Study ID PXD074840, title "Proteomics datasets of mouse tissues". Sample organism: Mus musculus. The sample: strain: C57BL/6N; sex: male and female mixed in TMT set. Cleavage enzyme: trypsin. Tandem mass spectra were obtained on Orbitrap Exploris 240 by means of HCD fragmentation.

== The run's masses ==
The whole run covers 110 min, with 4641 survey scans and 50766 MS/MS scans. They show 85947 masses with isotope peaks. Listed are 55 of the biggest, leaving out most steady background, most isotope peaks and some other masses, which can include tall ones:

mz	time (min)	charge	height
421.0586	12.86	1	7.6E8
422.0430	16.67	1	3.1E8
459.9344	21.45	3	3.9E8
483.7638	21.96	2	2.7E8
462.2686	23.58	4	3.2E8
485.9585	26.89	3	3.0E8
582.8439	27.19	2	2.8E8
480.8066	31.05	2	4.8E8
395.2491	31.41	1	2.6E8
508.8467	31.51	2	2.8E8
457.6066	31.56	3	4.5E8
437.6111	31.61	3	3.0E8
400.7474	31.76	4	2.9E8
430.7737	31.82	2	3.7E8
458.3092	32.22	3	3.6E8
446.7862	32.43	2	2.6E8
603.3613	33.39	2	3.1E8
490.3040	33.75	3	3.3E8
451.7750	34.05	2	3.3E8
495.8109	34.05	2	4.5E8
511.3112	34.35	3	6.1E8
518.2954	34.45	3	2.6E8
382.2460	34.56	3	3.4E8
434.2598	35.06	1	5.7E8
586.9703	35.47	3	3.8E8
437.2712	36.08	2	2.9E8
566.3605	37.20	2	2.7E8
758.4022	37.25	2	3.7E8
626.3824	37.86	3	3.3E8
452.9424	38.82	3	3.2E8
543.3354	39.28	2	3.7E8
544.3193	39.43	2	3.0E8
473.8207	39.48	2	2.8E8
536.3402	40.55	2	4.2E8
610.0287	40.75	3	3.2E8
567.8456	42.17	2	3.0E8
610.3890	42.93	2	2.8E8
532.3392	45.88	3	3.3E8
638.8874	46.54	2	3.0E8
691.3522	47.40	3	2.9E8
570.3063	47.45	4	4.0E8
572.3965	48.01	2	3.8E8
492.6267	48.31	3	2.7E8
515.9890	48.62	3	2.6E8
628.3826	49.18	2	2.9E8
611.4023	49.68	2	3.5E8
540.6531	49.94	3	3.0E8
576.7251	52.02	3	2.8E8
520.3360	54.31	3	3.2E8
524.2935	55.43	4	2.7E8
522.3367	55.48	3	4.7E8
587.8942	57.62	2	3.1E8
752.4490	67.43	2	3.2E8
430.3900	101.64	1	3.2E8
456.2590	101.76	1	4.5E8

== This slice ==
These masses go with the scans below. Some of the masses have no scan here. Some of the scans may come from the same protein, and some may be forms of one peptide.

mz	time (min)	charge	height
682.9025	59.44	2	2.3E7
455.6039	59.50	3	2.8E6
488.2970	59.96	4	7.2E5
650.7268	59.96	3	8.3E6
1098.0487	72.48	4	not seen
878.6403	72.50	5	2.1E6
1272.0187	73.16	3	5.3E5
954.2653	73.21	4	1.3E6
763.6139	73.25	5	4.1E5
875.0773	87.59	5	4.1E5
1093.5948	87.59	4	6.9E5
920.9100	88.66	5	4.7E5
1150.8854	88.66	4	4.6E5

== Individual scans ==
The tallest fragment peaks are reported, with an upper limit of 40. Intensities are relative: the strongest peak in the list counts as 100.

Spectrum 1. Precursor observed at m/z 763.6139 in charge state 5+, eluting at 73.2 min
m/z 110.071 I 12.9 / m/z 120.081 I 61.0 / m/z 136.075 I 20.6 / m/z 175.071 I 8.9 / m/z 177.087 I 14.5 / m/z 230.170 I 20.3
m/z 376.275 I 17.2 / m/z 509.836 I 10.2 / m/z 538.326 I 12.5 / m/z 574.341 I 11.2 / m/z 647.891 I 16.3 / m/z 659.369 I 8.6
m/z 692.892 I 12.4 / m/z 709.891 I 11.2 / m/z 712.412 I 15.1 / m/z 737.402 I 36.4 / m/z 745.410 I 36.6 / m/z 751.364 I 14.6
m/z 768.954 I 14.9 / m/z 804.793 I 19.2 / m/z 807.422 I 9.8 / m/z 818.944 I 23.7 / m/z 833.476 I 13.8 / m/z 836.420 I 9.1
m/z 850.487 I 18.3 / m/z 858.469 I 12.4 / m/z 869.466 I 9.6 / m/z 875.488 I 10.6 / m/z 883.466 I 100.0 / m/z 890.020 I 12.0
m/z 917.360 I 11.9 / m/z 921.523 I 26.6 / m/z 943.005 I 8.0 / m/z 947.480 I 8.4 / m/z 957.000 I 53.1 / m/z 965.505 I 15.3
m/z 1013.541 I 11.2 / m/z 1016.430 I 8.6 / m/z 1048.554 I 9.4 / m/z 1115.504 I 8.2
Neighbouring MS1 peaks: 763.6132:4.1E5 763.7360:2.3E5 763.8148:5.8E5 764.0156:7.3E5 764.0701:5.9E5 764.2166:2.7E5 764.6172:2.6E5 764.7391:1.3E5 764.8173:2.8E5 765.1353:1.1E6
Annotated peaks:
376.275  y1
509.836  y5++
647.891  y7++
712.412  y8++
768.954  y9++
833.476  y10++
890.020  y11++
574.341  b4
737.402  b5
850.487  b6
921.523  b7
120.081  immonium F
136.075  immonium Y
230.170  tag ion
Top hit: [TMT6plex]-GSVTYIAPPGNYDASDVVLELEFEGVK[TMT6plex]EK[TMT6plex]
Confidence: 0.90

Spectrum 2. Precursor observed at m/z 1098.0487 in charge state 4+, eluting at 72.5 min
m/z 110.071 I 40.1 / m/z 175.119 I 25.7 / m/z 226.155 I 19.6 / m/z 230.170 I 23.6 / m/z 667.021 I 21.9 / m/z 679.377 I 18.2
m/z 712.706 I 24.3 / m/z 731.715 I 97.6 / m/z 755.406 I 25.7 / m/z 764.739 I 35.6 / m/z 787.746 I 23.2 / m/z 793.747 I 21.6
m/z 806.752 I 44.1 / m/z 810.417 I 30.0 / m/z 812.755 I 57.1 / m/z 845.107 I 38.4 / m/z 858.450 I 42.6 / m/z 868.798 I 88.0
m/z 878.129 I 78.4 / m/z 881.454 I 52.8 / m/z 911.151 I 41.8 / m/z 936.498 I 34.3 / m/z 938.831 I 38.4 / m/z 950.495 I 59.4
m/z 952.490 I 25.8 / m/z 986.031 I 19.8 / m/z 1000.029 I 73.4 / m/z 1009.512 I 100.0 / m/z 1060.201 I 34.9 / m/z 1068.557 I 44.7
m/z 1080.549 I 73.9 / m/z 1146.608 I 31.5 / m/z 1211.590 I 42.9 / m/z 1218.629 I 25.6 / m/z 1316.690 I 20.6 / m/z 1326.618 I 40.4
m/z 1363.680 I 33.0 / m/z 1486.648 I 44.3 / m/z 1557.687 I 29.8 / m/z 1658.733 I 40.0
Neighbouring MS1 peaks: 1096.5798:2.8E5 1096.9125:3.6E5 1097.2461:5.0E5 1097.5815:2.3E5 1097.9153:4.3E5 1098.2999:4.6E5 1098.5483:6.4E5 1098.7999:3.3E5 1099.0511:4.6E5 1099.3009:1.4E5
Annotated peaks:
175.119  y1
679.377  y5
810.417  y6
881.454  y7
952.490  y8
1009.512  y9
1080.549  y10
1211.590  y11
1326.618  y12
1486.648  y13
1557.687  y14
1658.733  y15
858.450  b5
950.495  b12++
1000.029  b13++
667.021  b13+++
1068.557  b14++
712.706  b14+++
731.715  b15+++
1146.608  b16++
764.739  b16+++
793.747  b17+++
1218.629  b18++
812.755  b18+++
845.107  b19+++
1316.690  b20++
878.129  b20+++
911.151  b21+++
1060.201  b25+++
110.071  immonium H
230.170  tag ion
Top hit: [TMT6plex]-IRDEDK[TMT6plex]ESTFGYVHGVSGPVVTAC[Carbamidomethyl]DMAGAAMYELVR
Confidence: 0.99

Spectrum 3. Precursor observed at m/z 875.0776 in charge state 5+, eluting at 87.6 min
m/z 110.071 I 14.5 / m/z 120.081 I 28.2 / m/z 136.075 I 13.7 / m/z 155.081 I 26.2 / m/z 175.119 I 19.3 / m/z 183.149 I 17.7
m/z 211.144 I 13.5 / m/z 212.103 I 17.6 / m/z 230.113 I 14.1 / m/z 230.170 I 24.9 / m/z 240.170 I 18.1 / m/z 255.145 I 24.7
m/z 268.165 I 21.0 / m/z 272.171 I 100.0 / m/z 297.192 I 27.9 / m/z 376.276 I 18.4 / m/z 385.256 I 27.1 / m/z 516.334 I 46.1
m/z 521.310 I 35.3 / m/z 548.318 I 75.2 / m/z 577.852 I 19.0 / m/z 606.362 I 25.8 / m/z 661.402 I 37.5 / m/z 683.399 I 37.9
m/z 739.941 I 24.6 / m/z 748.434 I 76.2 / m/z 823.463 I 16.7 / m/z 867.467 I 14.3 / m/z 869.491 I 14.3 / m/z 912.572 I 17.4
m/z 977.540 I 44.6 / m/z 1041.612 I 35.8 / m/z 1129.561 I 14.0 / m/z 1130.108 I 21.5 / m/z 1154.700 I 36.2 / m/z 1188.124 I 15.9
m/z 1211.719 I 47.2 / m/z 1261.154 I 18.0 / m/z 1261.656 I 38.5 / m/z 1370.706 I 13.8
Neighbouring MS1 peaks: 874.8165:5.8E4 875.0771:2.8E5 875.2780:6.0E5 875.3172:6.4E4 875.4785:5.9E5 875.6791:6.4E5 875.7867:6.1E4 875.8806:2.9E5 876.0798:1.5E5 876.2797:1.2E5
Annotated peaks:
175.119  y1
272.171  y2
385.256  y3
548.318  y4
661.402  y5
748.434  y6
977.540  y8
1130.108  y20++
1261.154  y22++
516.334  b3
912.572  b7
1041.612  b8
521.310  b8++
1154.700  b9
577.852  b9++
1211.719  b10
606.362  b10++
683.399  b12++
739.941  b13++
869.491  b16++
255.145  y2-NH3
1261.656  y11-H2O
155.081  int GP
183.149  int PL-CO
211.144  int PL
212.103  int GPG
230.113  int QT
268.165  int LGP
120.081  immonium F
136.075  immonium Y
230.170  tag ion
Top hit: TGK[TMT6plex]PLSVELGPGIMGAIFDGIQRPLSDISSQTQSIYIPR
Confidence: 0.90

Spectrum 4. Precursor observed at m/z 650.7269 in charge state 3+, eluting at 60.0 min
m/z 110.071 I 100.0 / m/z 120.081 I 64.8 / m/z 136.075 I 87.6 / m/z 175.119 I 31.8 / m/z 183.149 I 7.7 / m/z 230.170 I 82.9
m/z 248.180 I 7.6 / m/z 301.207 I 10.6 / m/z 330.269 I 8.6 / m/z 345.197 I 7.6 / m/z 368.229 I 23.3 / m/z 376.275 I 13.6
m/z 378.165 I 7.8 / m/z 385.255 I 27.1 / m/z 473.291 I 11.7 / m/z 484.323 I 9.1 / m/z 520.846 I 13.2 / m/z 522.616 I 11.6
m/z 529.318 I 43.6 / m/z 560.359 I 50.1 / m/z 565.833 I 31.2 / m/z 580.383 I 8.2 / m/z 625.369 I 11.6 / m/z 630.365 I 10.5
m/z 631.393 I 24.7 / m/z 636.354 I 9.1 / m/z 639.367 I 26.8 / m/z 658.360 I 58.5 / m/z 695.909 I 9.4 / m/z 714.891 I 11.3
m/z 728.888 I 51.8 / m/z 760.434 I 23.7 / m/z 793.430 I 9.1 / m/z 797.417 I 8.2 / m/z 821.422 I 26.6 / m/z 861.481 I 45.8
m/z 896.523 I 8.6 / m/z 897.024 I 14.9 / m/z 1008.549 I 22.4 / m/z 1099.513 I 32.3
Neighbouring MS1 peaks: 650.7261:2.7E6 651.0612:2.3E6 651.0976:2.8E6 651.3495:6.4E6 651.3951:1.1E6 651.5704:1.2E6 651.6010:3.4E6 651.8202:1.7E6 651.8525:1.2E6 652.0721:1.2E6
Annotated peaks:
376.275  y1
560.359  y3
345.197  b1
565.833  b5++
639.367  b6++
695.909  b7++
630.365  b6-H2O++
120.081  immonium F
230.170  tag ion
Top hit: [TMT6plex]-DIK[TMT6plex]WEFIPSK[TMT6plex]
Confidence: 0.99
Probable second peptide in the scan: [TMT6plex]-ALDEYYDK[TMT6plex]HFTEFVPLR, 4+, precursor 651.10. Ions: y1 175.119, y3 385.255, y4 484.323, b3 529.318, y5 631.393, b4 658.360, y6 760.434, b5 821.422, y7 861.481, y8 1008.549, b7 1099.513

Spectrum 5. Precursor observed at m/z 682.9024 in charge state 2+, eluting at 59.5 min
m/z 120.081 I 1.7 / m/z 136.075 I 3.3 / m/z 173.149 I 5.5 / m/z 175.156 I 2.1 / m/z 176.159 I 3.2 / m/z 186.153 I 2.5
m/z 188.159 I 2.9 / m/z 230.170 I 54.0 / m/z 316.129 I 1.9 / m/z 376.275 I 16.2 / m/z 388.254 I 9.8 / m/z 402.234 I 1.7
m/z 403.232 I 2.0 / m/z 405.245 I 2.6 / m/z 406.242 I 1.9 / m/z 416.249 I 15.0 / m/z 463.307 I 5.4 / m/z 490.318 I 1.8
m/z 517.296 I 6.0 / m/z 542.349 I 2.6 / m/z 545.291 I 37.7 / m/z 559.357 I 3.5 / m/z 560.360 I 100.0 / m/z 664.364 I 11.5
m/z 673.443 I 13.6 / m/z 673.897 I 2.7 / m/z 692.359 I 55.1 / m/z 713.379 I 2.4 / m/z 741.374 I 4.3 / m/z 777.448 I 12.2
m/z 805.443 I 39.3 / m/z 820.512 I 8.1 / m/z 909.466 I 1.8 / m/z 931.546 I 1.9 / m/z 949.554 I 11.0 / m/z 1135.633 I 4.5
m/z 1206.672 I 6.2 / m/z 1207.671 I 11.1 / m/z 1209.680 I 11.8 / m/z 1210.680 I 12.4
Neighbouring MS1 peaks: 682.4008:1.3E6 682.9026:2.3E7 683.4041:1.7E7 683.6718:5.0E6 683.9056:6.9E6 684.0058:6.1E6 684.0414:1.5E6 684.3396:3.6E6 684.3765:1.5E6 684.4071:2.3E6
Annotated peaks:
376.275  y1
463.307  y2
560.360  y3
673.443  y4
820.512  y5
949.554  y6
416.249  b1
545.291  b2
692.359  b3
805.443  b4
542.349  y3-H2O
931.546  y6-H2O
388.254  a1
517.296  a2
664.364  a3
777.448  a4
673.897  p-H2O++
120.081  immonium F
230.170  tag ion
Top hit: [TMT6plex]-WEFIPSK[TMT6plex]
Confidence: 0.99

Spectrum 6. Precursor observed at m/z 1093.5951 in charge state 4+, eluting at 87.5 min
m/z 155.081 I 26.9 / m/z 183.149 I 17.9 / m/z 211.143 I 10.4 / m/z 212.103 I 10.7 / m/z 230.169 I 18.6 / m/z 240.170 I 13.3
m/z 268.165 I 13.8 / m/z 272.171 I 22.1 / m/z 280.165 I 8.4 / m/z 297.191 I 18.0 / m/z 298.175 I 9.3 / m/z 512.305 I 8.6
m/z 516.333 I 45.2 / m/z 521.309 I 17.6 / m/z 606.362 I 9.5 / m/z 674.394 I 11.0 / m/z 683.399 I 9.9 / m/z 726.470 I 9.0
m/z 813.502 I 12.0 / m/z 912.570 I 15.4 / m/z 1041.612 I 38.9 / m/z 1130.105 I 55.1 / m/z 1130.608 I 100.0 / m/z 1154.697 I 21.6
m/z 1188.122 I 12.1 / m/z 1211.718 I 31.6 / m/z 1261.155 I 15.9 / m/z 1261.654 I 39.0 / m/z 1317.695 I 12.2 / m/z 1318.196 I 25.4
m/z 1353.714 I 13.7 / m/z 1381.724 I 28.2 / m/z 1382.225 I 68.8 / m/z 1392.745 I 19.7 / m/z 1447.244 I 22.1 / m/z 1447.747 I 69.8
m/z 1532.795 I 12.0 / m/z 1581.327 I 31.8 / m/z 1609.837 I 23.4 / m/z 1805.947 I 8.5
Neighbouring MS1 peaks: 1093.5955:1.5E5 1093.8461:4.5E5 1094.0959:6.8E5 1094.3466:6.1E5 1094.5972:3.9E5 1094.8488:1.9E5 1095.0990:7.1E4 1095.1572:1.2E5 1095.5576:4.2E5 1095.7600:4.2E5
Same neutral mass as scan 3, in a different charge state and at about the same time. The peaks in common include scan 3's b8++, b9, b10, b10++, b12++, y2, y20++ and y22++.
Annotated peaks:
272.171  y2
1392.745  y12
1130.105  y20++
1261.155  y22++
1317.695  y23++
1381.724  y25++
1447.244  y26++
516.333  b3
726.470  b5
813.502  b6
912.570  b7
1041.612  b8
521.309  b8++
1154.697  b9
1211.718  b10
606.362  b10++
683.399  b12++
1261.654  y11-H2O
512.305  b8-H2O++
674.394  b12-H2O++
155.081  int GP
183.149  int PL-CO
211.143  int PL
212.103  int GPG
268.165  int LGP
280.165  int PLS-H2O
298.175  int PLS
230.169  tag ion
1130.608  y20++ M+1
1318.196  y23++ M+1
1382.225  y25++ M+1
1447.747  y26++ M+1
Top hit: TGK[TMT6plex]PLSVELGPGIMGAIFDGIQRPLSDISSQTQSIYIPR
Confidence: 0.90

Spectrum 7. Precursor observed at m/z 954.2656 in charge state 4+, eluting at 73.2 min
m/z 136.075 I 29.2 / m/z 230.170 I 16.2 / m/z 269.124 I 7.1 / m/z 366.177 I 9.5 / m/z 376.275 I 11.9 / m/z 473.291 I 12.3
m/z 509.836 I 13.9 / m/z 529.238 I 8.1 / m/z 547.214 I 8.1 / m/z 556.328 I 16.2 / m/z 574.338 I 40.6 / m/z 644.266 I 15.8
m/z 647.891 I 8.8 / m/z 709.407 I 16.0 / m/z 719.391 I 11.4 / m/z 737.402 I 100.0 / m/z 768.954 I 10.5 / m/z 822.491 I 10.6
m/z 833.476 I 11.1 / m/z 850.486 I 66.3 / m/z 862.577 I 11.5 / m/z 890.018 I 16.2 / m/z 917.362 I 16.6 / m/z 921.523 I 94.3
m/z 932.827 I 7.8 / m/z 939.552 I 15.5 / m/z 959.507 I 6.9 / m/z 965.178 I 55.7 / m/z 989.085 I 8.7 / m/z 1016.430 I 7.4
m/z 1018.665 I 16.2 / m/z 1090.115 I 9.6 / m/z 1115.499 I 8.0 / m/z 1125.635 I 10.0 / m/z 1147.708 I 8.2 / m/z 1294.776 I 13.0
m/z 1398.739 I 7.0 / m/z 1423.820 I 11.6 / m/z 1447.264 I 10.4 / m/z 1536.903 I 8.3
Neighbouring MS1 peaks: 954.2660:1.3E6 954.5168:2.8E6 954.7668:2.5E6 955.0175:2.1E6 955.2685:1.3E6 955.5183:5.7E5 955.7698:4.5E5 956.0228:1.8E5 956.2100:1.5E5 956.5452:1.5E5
The same neutral mass as scan 1, in a different charge state and at about the same time. Shared peaks include scan 1's b6, b7, y1, y5++, y7++, y9++, y10++ and y11++.
Annotated peaks:
376.275  y1
862.577  y3
1018.665  y5
509.836  y5++
1147.708  y6
1294.776  y7
647.891  y7++
1423.820  y8
1536.903  y9
768.954  y9++
833.476  y10++
890.018  y11++
939.552  y12++
989.085  y13++
1090.115  y15++
1125.635  y16++
1398.739  y21++
932.827  y21+++
1447.264  y22++
965.178  y22+++
473.291  b3
574.338  b4
737.402  b5
850.486  b6
921.523  b7
556.328  b4-H2O
719.391  b5-H2O
709.407  a5
822.491  a6
269.124  int PGN
366.177  int PPGN
529.238  int PPGNY
547.214  int PGNYD
644.266  int PPGNYD
136.075  immonium Y
230.170  tag ion
Top hit: [TMT6plex]-GSVTYIAPPGNYDASDVVLELEFEGVK[TMT6plex]EK[TMT6plex]
Confidence: 0.99

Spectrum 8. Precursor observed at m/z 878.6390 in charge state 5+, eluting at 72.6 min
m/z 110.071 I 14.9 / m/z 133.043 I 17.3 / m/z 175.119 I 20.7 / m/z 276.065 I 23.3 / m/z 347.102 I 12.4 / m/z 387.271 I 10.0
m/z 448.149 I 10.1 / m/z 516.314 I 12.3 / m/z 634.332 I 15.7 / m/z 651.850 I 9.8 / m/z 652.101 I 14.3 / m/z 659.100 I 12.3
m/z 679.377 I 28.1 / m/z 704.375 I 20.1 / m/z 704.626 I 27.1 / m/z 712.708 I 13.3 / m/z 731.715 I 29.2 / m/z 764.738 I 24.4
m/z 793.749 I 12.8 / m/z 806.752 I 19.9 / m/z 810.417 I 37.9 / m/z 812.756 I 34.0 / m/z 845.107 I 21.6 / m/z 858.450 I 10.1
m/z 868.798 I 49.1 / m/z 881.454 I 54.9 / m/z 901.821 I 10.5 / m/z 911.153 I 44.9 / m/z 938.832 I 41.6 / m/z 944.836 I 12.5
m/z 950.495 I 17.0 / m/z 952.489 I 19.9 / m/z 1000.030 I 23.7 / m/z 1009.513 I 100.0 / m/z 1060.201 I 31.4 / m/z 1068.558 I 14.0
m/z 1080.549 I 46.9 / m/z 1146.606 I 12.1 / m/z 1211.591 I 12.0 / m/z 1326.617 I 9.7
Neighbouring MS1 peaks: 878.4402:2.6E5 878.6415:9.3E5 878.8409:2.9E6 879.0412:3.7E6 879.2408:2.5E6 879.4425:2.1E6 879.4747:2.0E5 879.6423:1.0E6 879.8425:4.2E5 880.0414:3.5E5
Same neutral mass as scan 2, in a different charge state and at about the same time. The peaks in common include that scan's y5, y6, y7, y8, y9, y10, y11 and y12.
Annotated peaks:
175.119  y1
387.271  y3
516.314  y4
679.377  y5
810.417  y6
881.454  y7
952.489  y8
1009.513  y9
1080.549  y10
1211.591  y11
1326.617  y12
858.450  b5
950.495  b12++
1000.030  b13++
1068.558  b14++
712.708  b14+++
731.715  b15+++
1146.606  b16++
764.738  b16+++
793.749  b17+++
812.756  b18+++
845.107  b19+++
911.153  b21+++
944.836  b22+++
1060.201  b25+++
276.065  int C[Carbamidomethyl]D
347.102  int AC[Carbamidomethyl]D
448.149  int TAC[Carbamidomethyl]D
110.071  immonium H
133.043  immonium C(cam)
Top hit: [TMT6plex]-IRDEDK[TMT6plex]ESTFGYVHGVSGPVVTAC[Carbamidomethyl]DMAGAAMYELVR
Confidence: 0.99

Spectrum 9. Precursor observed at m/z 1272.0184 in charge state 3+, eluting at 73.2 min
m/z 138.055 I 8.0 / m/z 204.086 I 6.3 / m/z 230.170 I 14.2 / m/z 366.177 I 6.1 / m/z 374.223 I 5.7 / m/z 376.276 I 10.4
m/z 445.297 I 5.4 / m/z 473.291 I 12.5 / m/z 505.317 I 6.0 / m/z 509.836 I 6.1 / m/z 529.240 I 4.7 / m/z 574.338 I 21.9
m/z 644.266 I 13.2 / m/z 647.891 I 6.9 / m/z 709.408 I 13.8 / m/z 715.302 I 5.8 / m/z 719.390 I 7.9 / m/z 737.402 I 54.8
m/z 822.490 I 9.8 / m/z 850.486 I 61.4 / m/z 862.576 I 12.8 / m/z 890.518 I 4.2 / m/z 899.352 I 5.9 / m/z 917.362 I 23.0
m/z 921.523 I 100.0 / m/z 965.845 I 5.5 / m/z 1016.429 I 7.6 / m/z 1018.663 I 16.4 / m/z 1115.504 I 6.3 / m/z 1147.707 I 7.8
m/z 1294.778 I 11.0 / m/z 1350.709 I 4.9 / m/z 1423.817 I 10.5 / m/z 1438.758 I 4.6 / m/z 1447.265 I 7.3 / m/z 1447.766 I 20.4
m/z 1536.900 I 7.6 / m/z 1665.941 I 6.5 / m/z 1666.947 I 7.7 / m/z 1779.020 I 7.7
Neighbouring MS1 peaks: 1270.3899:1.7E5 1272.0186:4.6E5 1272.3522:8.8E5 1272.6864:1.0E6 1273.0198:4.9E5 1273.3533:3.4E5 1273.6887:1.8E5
Same neutral mass as scan 7, at another charge and at about the same time. Shared peaks include scan 7's y5, y5++, y6, y7, y7++, y8, y9 and y22++.
Annotated peaks:
376.276  y1
505.317  y2
862.576  y3
1018.663  y5
509.836  y5++
1147.707  y6
1294.778  y7
647.891  y7++
1423.817  y8
1536.900  y9
1665.941  y10
1779.020  y11
1447.265  y22++
374.223  b2
473.291  b3
574.338  b4
737.402  b5
850.486  b6
921.523  b7
1438.758  y22-NH3++
719.390  b5-H2O
445.297  a3
709.408  a5
822.490  a6
366.177  int PPGN
529.240  int PPGNY
644.266  int PPGNYD
230.170  tag ion
1447.766  y22++ M+1
1666.947  y10 M+1
Top hit: [TMT6plex]-GSVTYIAPPGNYDASDVVLELEFEGVK[TMT6plex]EK[TMT6plex]
Confidence: 0.99

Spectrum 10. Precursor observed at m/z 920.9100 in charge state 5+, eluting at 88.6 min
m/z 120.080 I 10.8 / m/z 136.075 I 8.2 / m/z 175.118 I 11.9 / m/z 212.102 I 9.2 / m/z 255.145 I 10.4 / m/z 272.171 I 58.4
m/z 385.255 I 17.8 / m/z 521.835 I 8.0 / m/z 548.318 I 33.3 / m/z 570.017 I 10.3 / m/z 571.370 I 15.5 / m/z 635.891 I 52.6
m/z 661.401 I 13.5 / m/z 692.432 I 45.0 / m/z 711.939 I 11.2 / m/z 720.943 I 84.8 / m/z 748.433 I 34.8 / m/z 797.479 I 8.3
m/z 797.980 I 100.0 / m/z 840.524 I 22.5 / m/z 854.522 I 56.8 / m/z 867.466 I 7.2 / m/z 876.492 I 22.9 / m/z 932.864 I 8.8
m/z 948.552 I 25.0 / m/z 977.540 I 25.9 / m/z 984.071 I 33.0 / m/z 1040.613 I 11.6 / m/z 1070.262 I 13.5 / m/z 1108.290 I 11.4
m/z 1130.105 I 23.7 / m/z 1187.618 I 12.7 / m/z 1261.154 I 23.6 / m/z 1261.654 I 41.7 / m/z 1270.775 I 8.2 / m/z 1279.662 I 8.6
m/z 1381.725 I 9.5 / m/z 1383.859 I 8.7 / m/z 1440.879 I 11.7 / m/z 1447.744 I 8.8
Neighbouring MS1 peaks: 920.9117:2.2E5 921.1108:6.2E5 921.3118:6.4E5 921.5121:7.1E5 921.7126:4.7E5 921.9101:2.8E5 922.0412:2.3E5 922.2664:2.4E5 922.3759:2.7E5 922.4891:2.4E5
Compared with scan 3, this peptide measures about 229.16 Da heavier. Recurring here: that scan's y2, y3, y4, y5, y6, y8, y20++ and y22++. Shifted by that mass, divided by the ion's charge: that scan's b8 to 1270.775, b8++ to 635.891, b9 to 1383.859, b9++ to 692.432, b10 to 1440.879.
Annotated peaks:
175.118  y1
272.171  y2
385.255  y3
548.318  y4
661.401  y5
748.433  y6
876.492  y7
977.540  y8
1279.662  y11
1130.105  y20++
1187.618  y21++
1261.154  y22++
1381.725  y25++
521.835  b6++
571.370  b7++
1270.775  b8
635.891  b8++
1383.859  b9
692.432  b9++
1440.879  b10
720.943  b10++
797.980  b12++
854.522  b13++
948.552  b15++
984.071  b16++
1040.613  b17++
932.864  b23+++
1070.262  b27+++
255.145  y2-NH3
1261.654  y11-H2O
711.939  b10-H2O++
212.102  int GPG
120.080  immonium F
136.075  immonium Y
Top hit: [TMT6plex]-TGK[TMT6plex]PLSVELGPGIMGAIFDGIQRPLSDISSQTQSIYIPR
Confidence: 0.99

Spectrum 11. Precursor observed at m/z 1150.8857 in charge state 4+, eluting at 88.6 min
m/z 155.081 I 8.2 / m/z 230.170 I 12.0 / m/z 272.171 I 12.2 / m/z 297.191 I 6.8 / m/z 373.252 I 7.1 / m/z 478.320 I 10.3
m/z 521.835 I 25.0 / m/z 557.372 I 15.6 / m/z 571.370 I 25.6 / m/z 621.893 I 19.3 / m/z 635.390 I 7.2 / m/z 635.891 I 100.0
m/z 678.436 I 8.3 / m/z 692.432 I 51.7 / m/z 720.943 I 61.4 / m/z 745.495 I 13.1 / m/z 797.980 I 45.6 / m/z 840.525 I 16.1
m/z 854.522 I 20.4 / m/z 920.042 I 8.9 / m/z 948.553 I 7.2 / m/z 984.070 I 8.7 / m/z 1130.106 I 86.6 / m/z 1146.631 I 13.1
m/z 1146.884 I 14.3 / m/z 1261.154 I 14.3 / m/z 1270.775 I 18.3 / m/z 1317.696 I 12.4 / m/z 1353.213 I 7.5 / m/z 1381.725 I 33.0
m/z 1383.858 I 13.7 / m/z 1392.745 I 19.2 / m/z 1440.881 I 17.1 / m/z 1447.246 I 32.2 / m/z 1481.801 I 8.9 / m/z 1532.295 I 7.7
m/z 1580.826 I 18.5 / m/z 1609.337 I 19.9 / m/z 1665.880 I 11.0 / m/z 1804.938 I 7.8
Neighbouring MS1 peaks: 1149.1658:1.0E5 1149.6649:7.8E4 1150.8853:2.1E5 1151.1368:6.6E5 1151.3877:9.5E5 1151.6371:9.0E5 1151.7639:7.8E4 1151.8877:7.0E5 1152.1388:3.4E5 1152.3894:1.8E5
The same neutral mass as scan 10, in a different charge state and at about the same time. Shared peaks include that scan's b12++, b13++, b15++, b16++, y2, y20++, y22++ and y25++.
Annotated peaks:
272.171  y2
1392.745  y12
1804.938  y16
1130.106  y20++
1261.154  y22++
1317.696  y23++
1353.213  y24++
1381.725  y25++
1447.246  y26++
1532.295  y28++
1580.826  y29++
1609.337  y30++
1665.880  y31++
745.495  b3
373.252  b3++
478.320  b5++
521.835  b6++
571.370  b7++
1270.775  b8
635.891  b8++
1383.858  b9
692.432  b9++
1440.881  b10
720.943  b10++
797.980  b12++
854.522  b13++
920.042  b14++
948.553  b15++
984.070  b16++
1146.631  p-NH3++++
155.081  int GP
230.170  tag ion
1146.884  p-NH3++++ M+1
Top hit: [TMT6plex]-TGK[TMT6plex]PLSVELGPGIMGAIFDGIQRPLSDISSQTQSIYIPR
Confidence: 0.90

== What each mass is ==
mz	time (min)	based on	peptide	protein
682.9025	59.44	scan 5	[TMT6plex]-WEFIPSK[TMT6plex]	Atp6v1a
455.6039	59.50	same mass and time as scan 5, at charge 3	[TMT6plex]-WEFIPSK[TMT6plex]	Atp6v1a
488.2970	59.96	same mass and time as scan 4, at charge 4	[TMT6plex]-DIK[TMT6plex]WEFIPSK[TMT6plex]	Atp6v1a
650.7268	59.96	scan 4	[TMT6plex]-DIK[TMT6plex]WEFIPSK[TMT6plex]	Atp6v1a
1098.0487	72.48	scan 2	[TMT6plex]-IRDEDK[TMT6plex]ESTFGYVHGVSGPVVTAC[Carbamidomethyl]DMAGAAMYELVR	Atp6v1a
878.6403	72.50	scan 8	[TMT6plex]-IRDEDK[TMT6plex]ESTFGYVHGVSGPVVTAC[Carbamidomethyl]DMAGAAMYELVR	Atp6v1a
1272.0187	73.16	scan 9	[TMT6plex]-GSVTYIAPPGNYDASDVVLELEFEGVK[TMT6plex]EK[TMT6plex]	Atp6v1a
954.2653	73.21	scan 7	[TMT6plex]-GSVTYIAPPGNYDASDVVLELEFEGVK[TMT6plex]EK[TMT6plex]	Atp6v1a
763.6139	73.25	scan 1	[TMT6plex]-GSVTYIAPPGNYDASDVVLELEFEGVK[TMT6plex]EK[TMT6plex]	Atp6v1a
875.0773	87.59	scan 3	TGK[TMT6plex]PLSVELGPGIMGAIFDGIQRPLSDISSQTQSIYIPR	Atp6v1a
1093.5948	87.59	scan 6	TGK[TMT6plex]PLSVELGPGIMGAIFDGIQRPLSDISSQTQSIYIPR	Atp6v1a
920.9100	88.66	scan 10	[TMT6plex]-TGK[TMT6plex]PLSVELGPGIMGAIFDGIQRPLSDISSQTQSIYIPR	Atp6v1a
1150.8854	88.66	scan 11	[TMT6plex]-TGK[TMT6plex]PLSVELGPGIMGAIFDGIQRPLSDISSQTQSIYIPR	Atp6v1a

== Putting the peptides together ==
- Scans 1, 2, 3, 4, 5, 6, 7, 8, 9, 10 and 11: 5 peptides of V-type proton ATPase catalytic subunit A (Atp6v1a, P50516). These scans cover residues 9-44, 82-120, 130-139 and 174-202 of its 617 residues.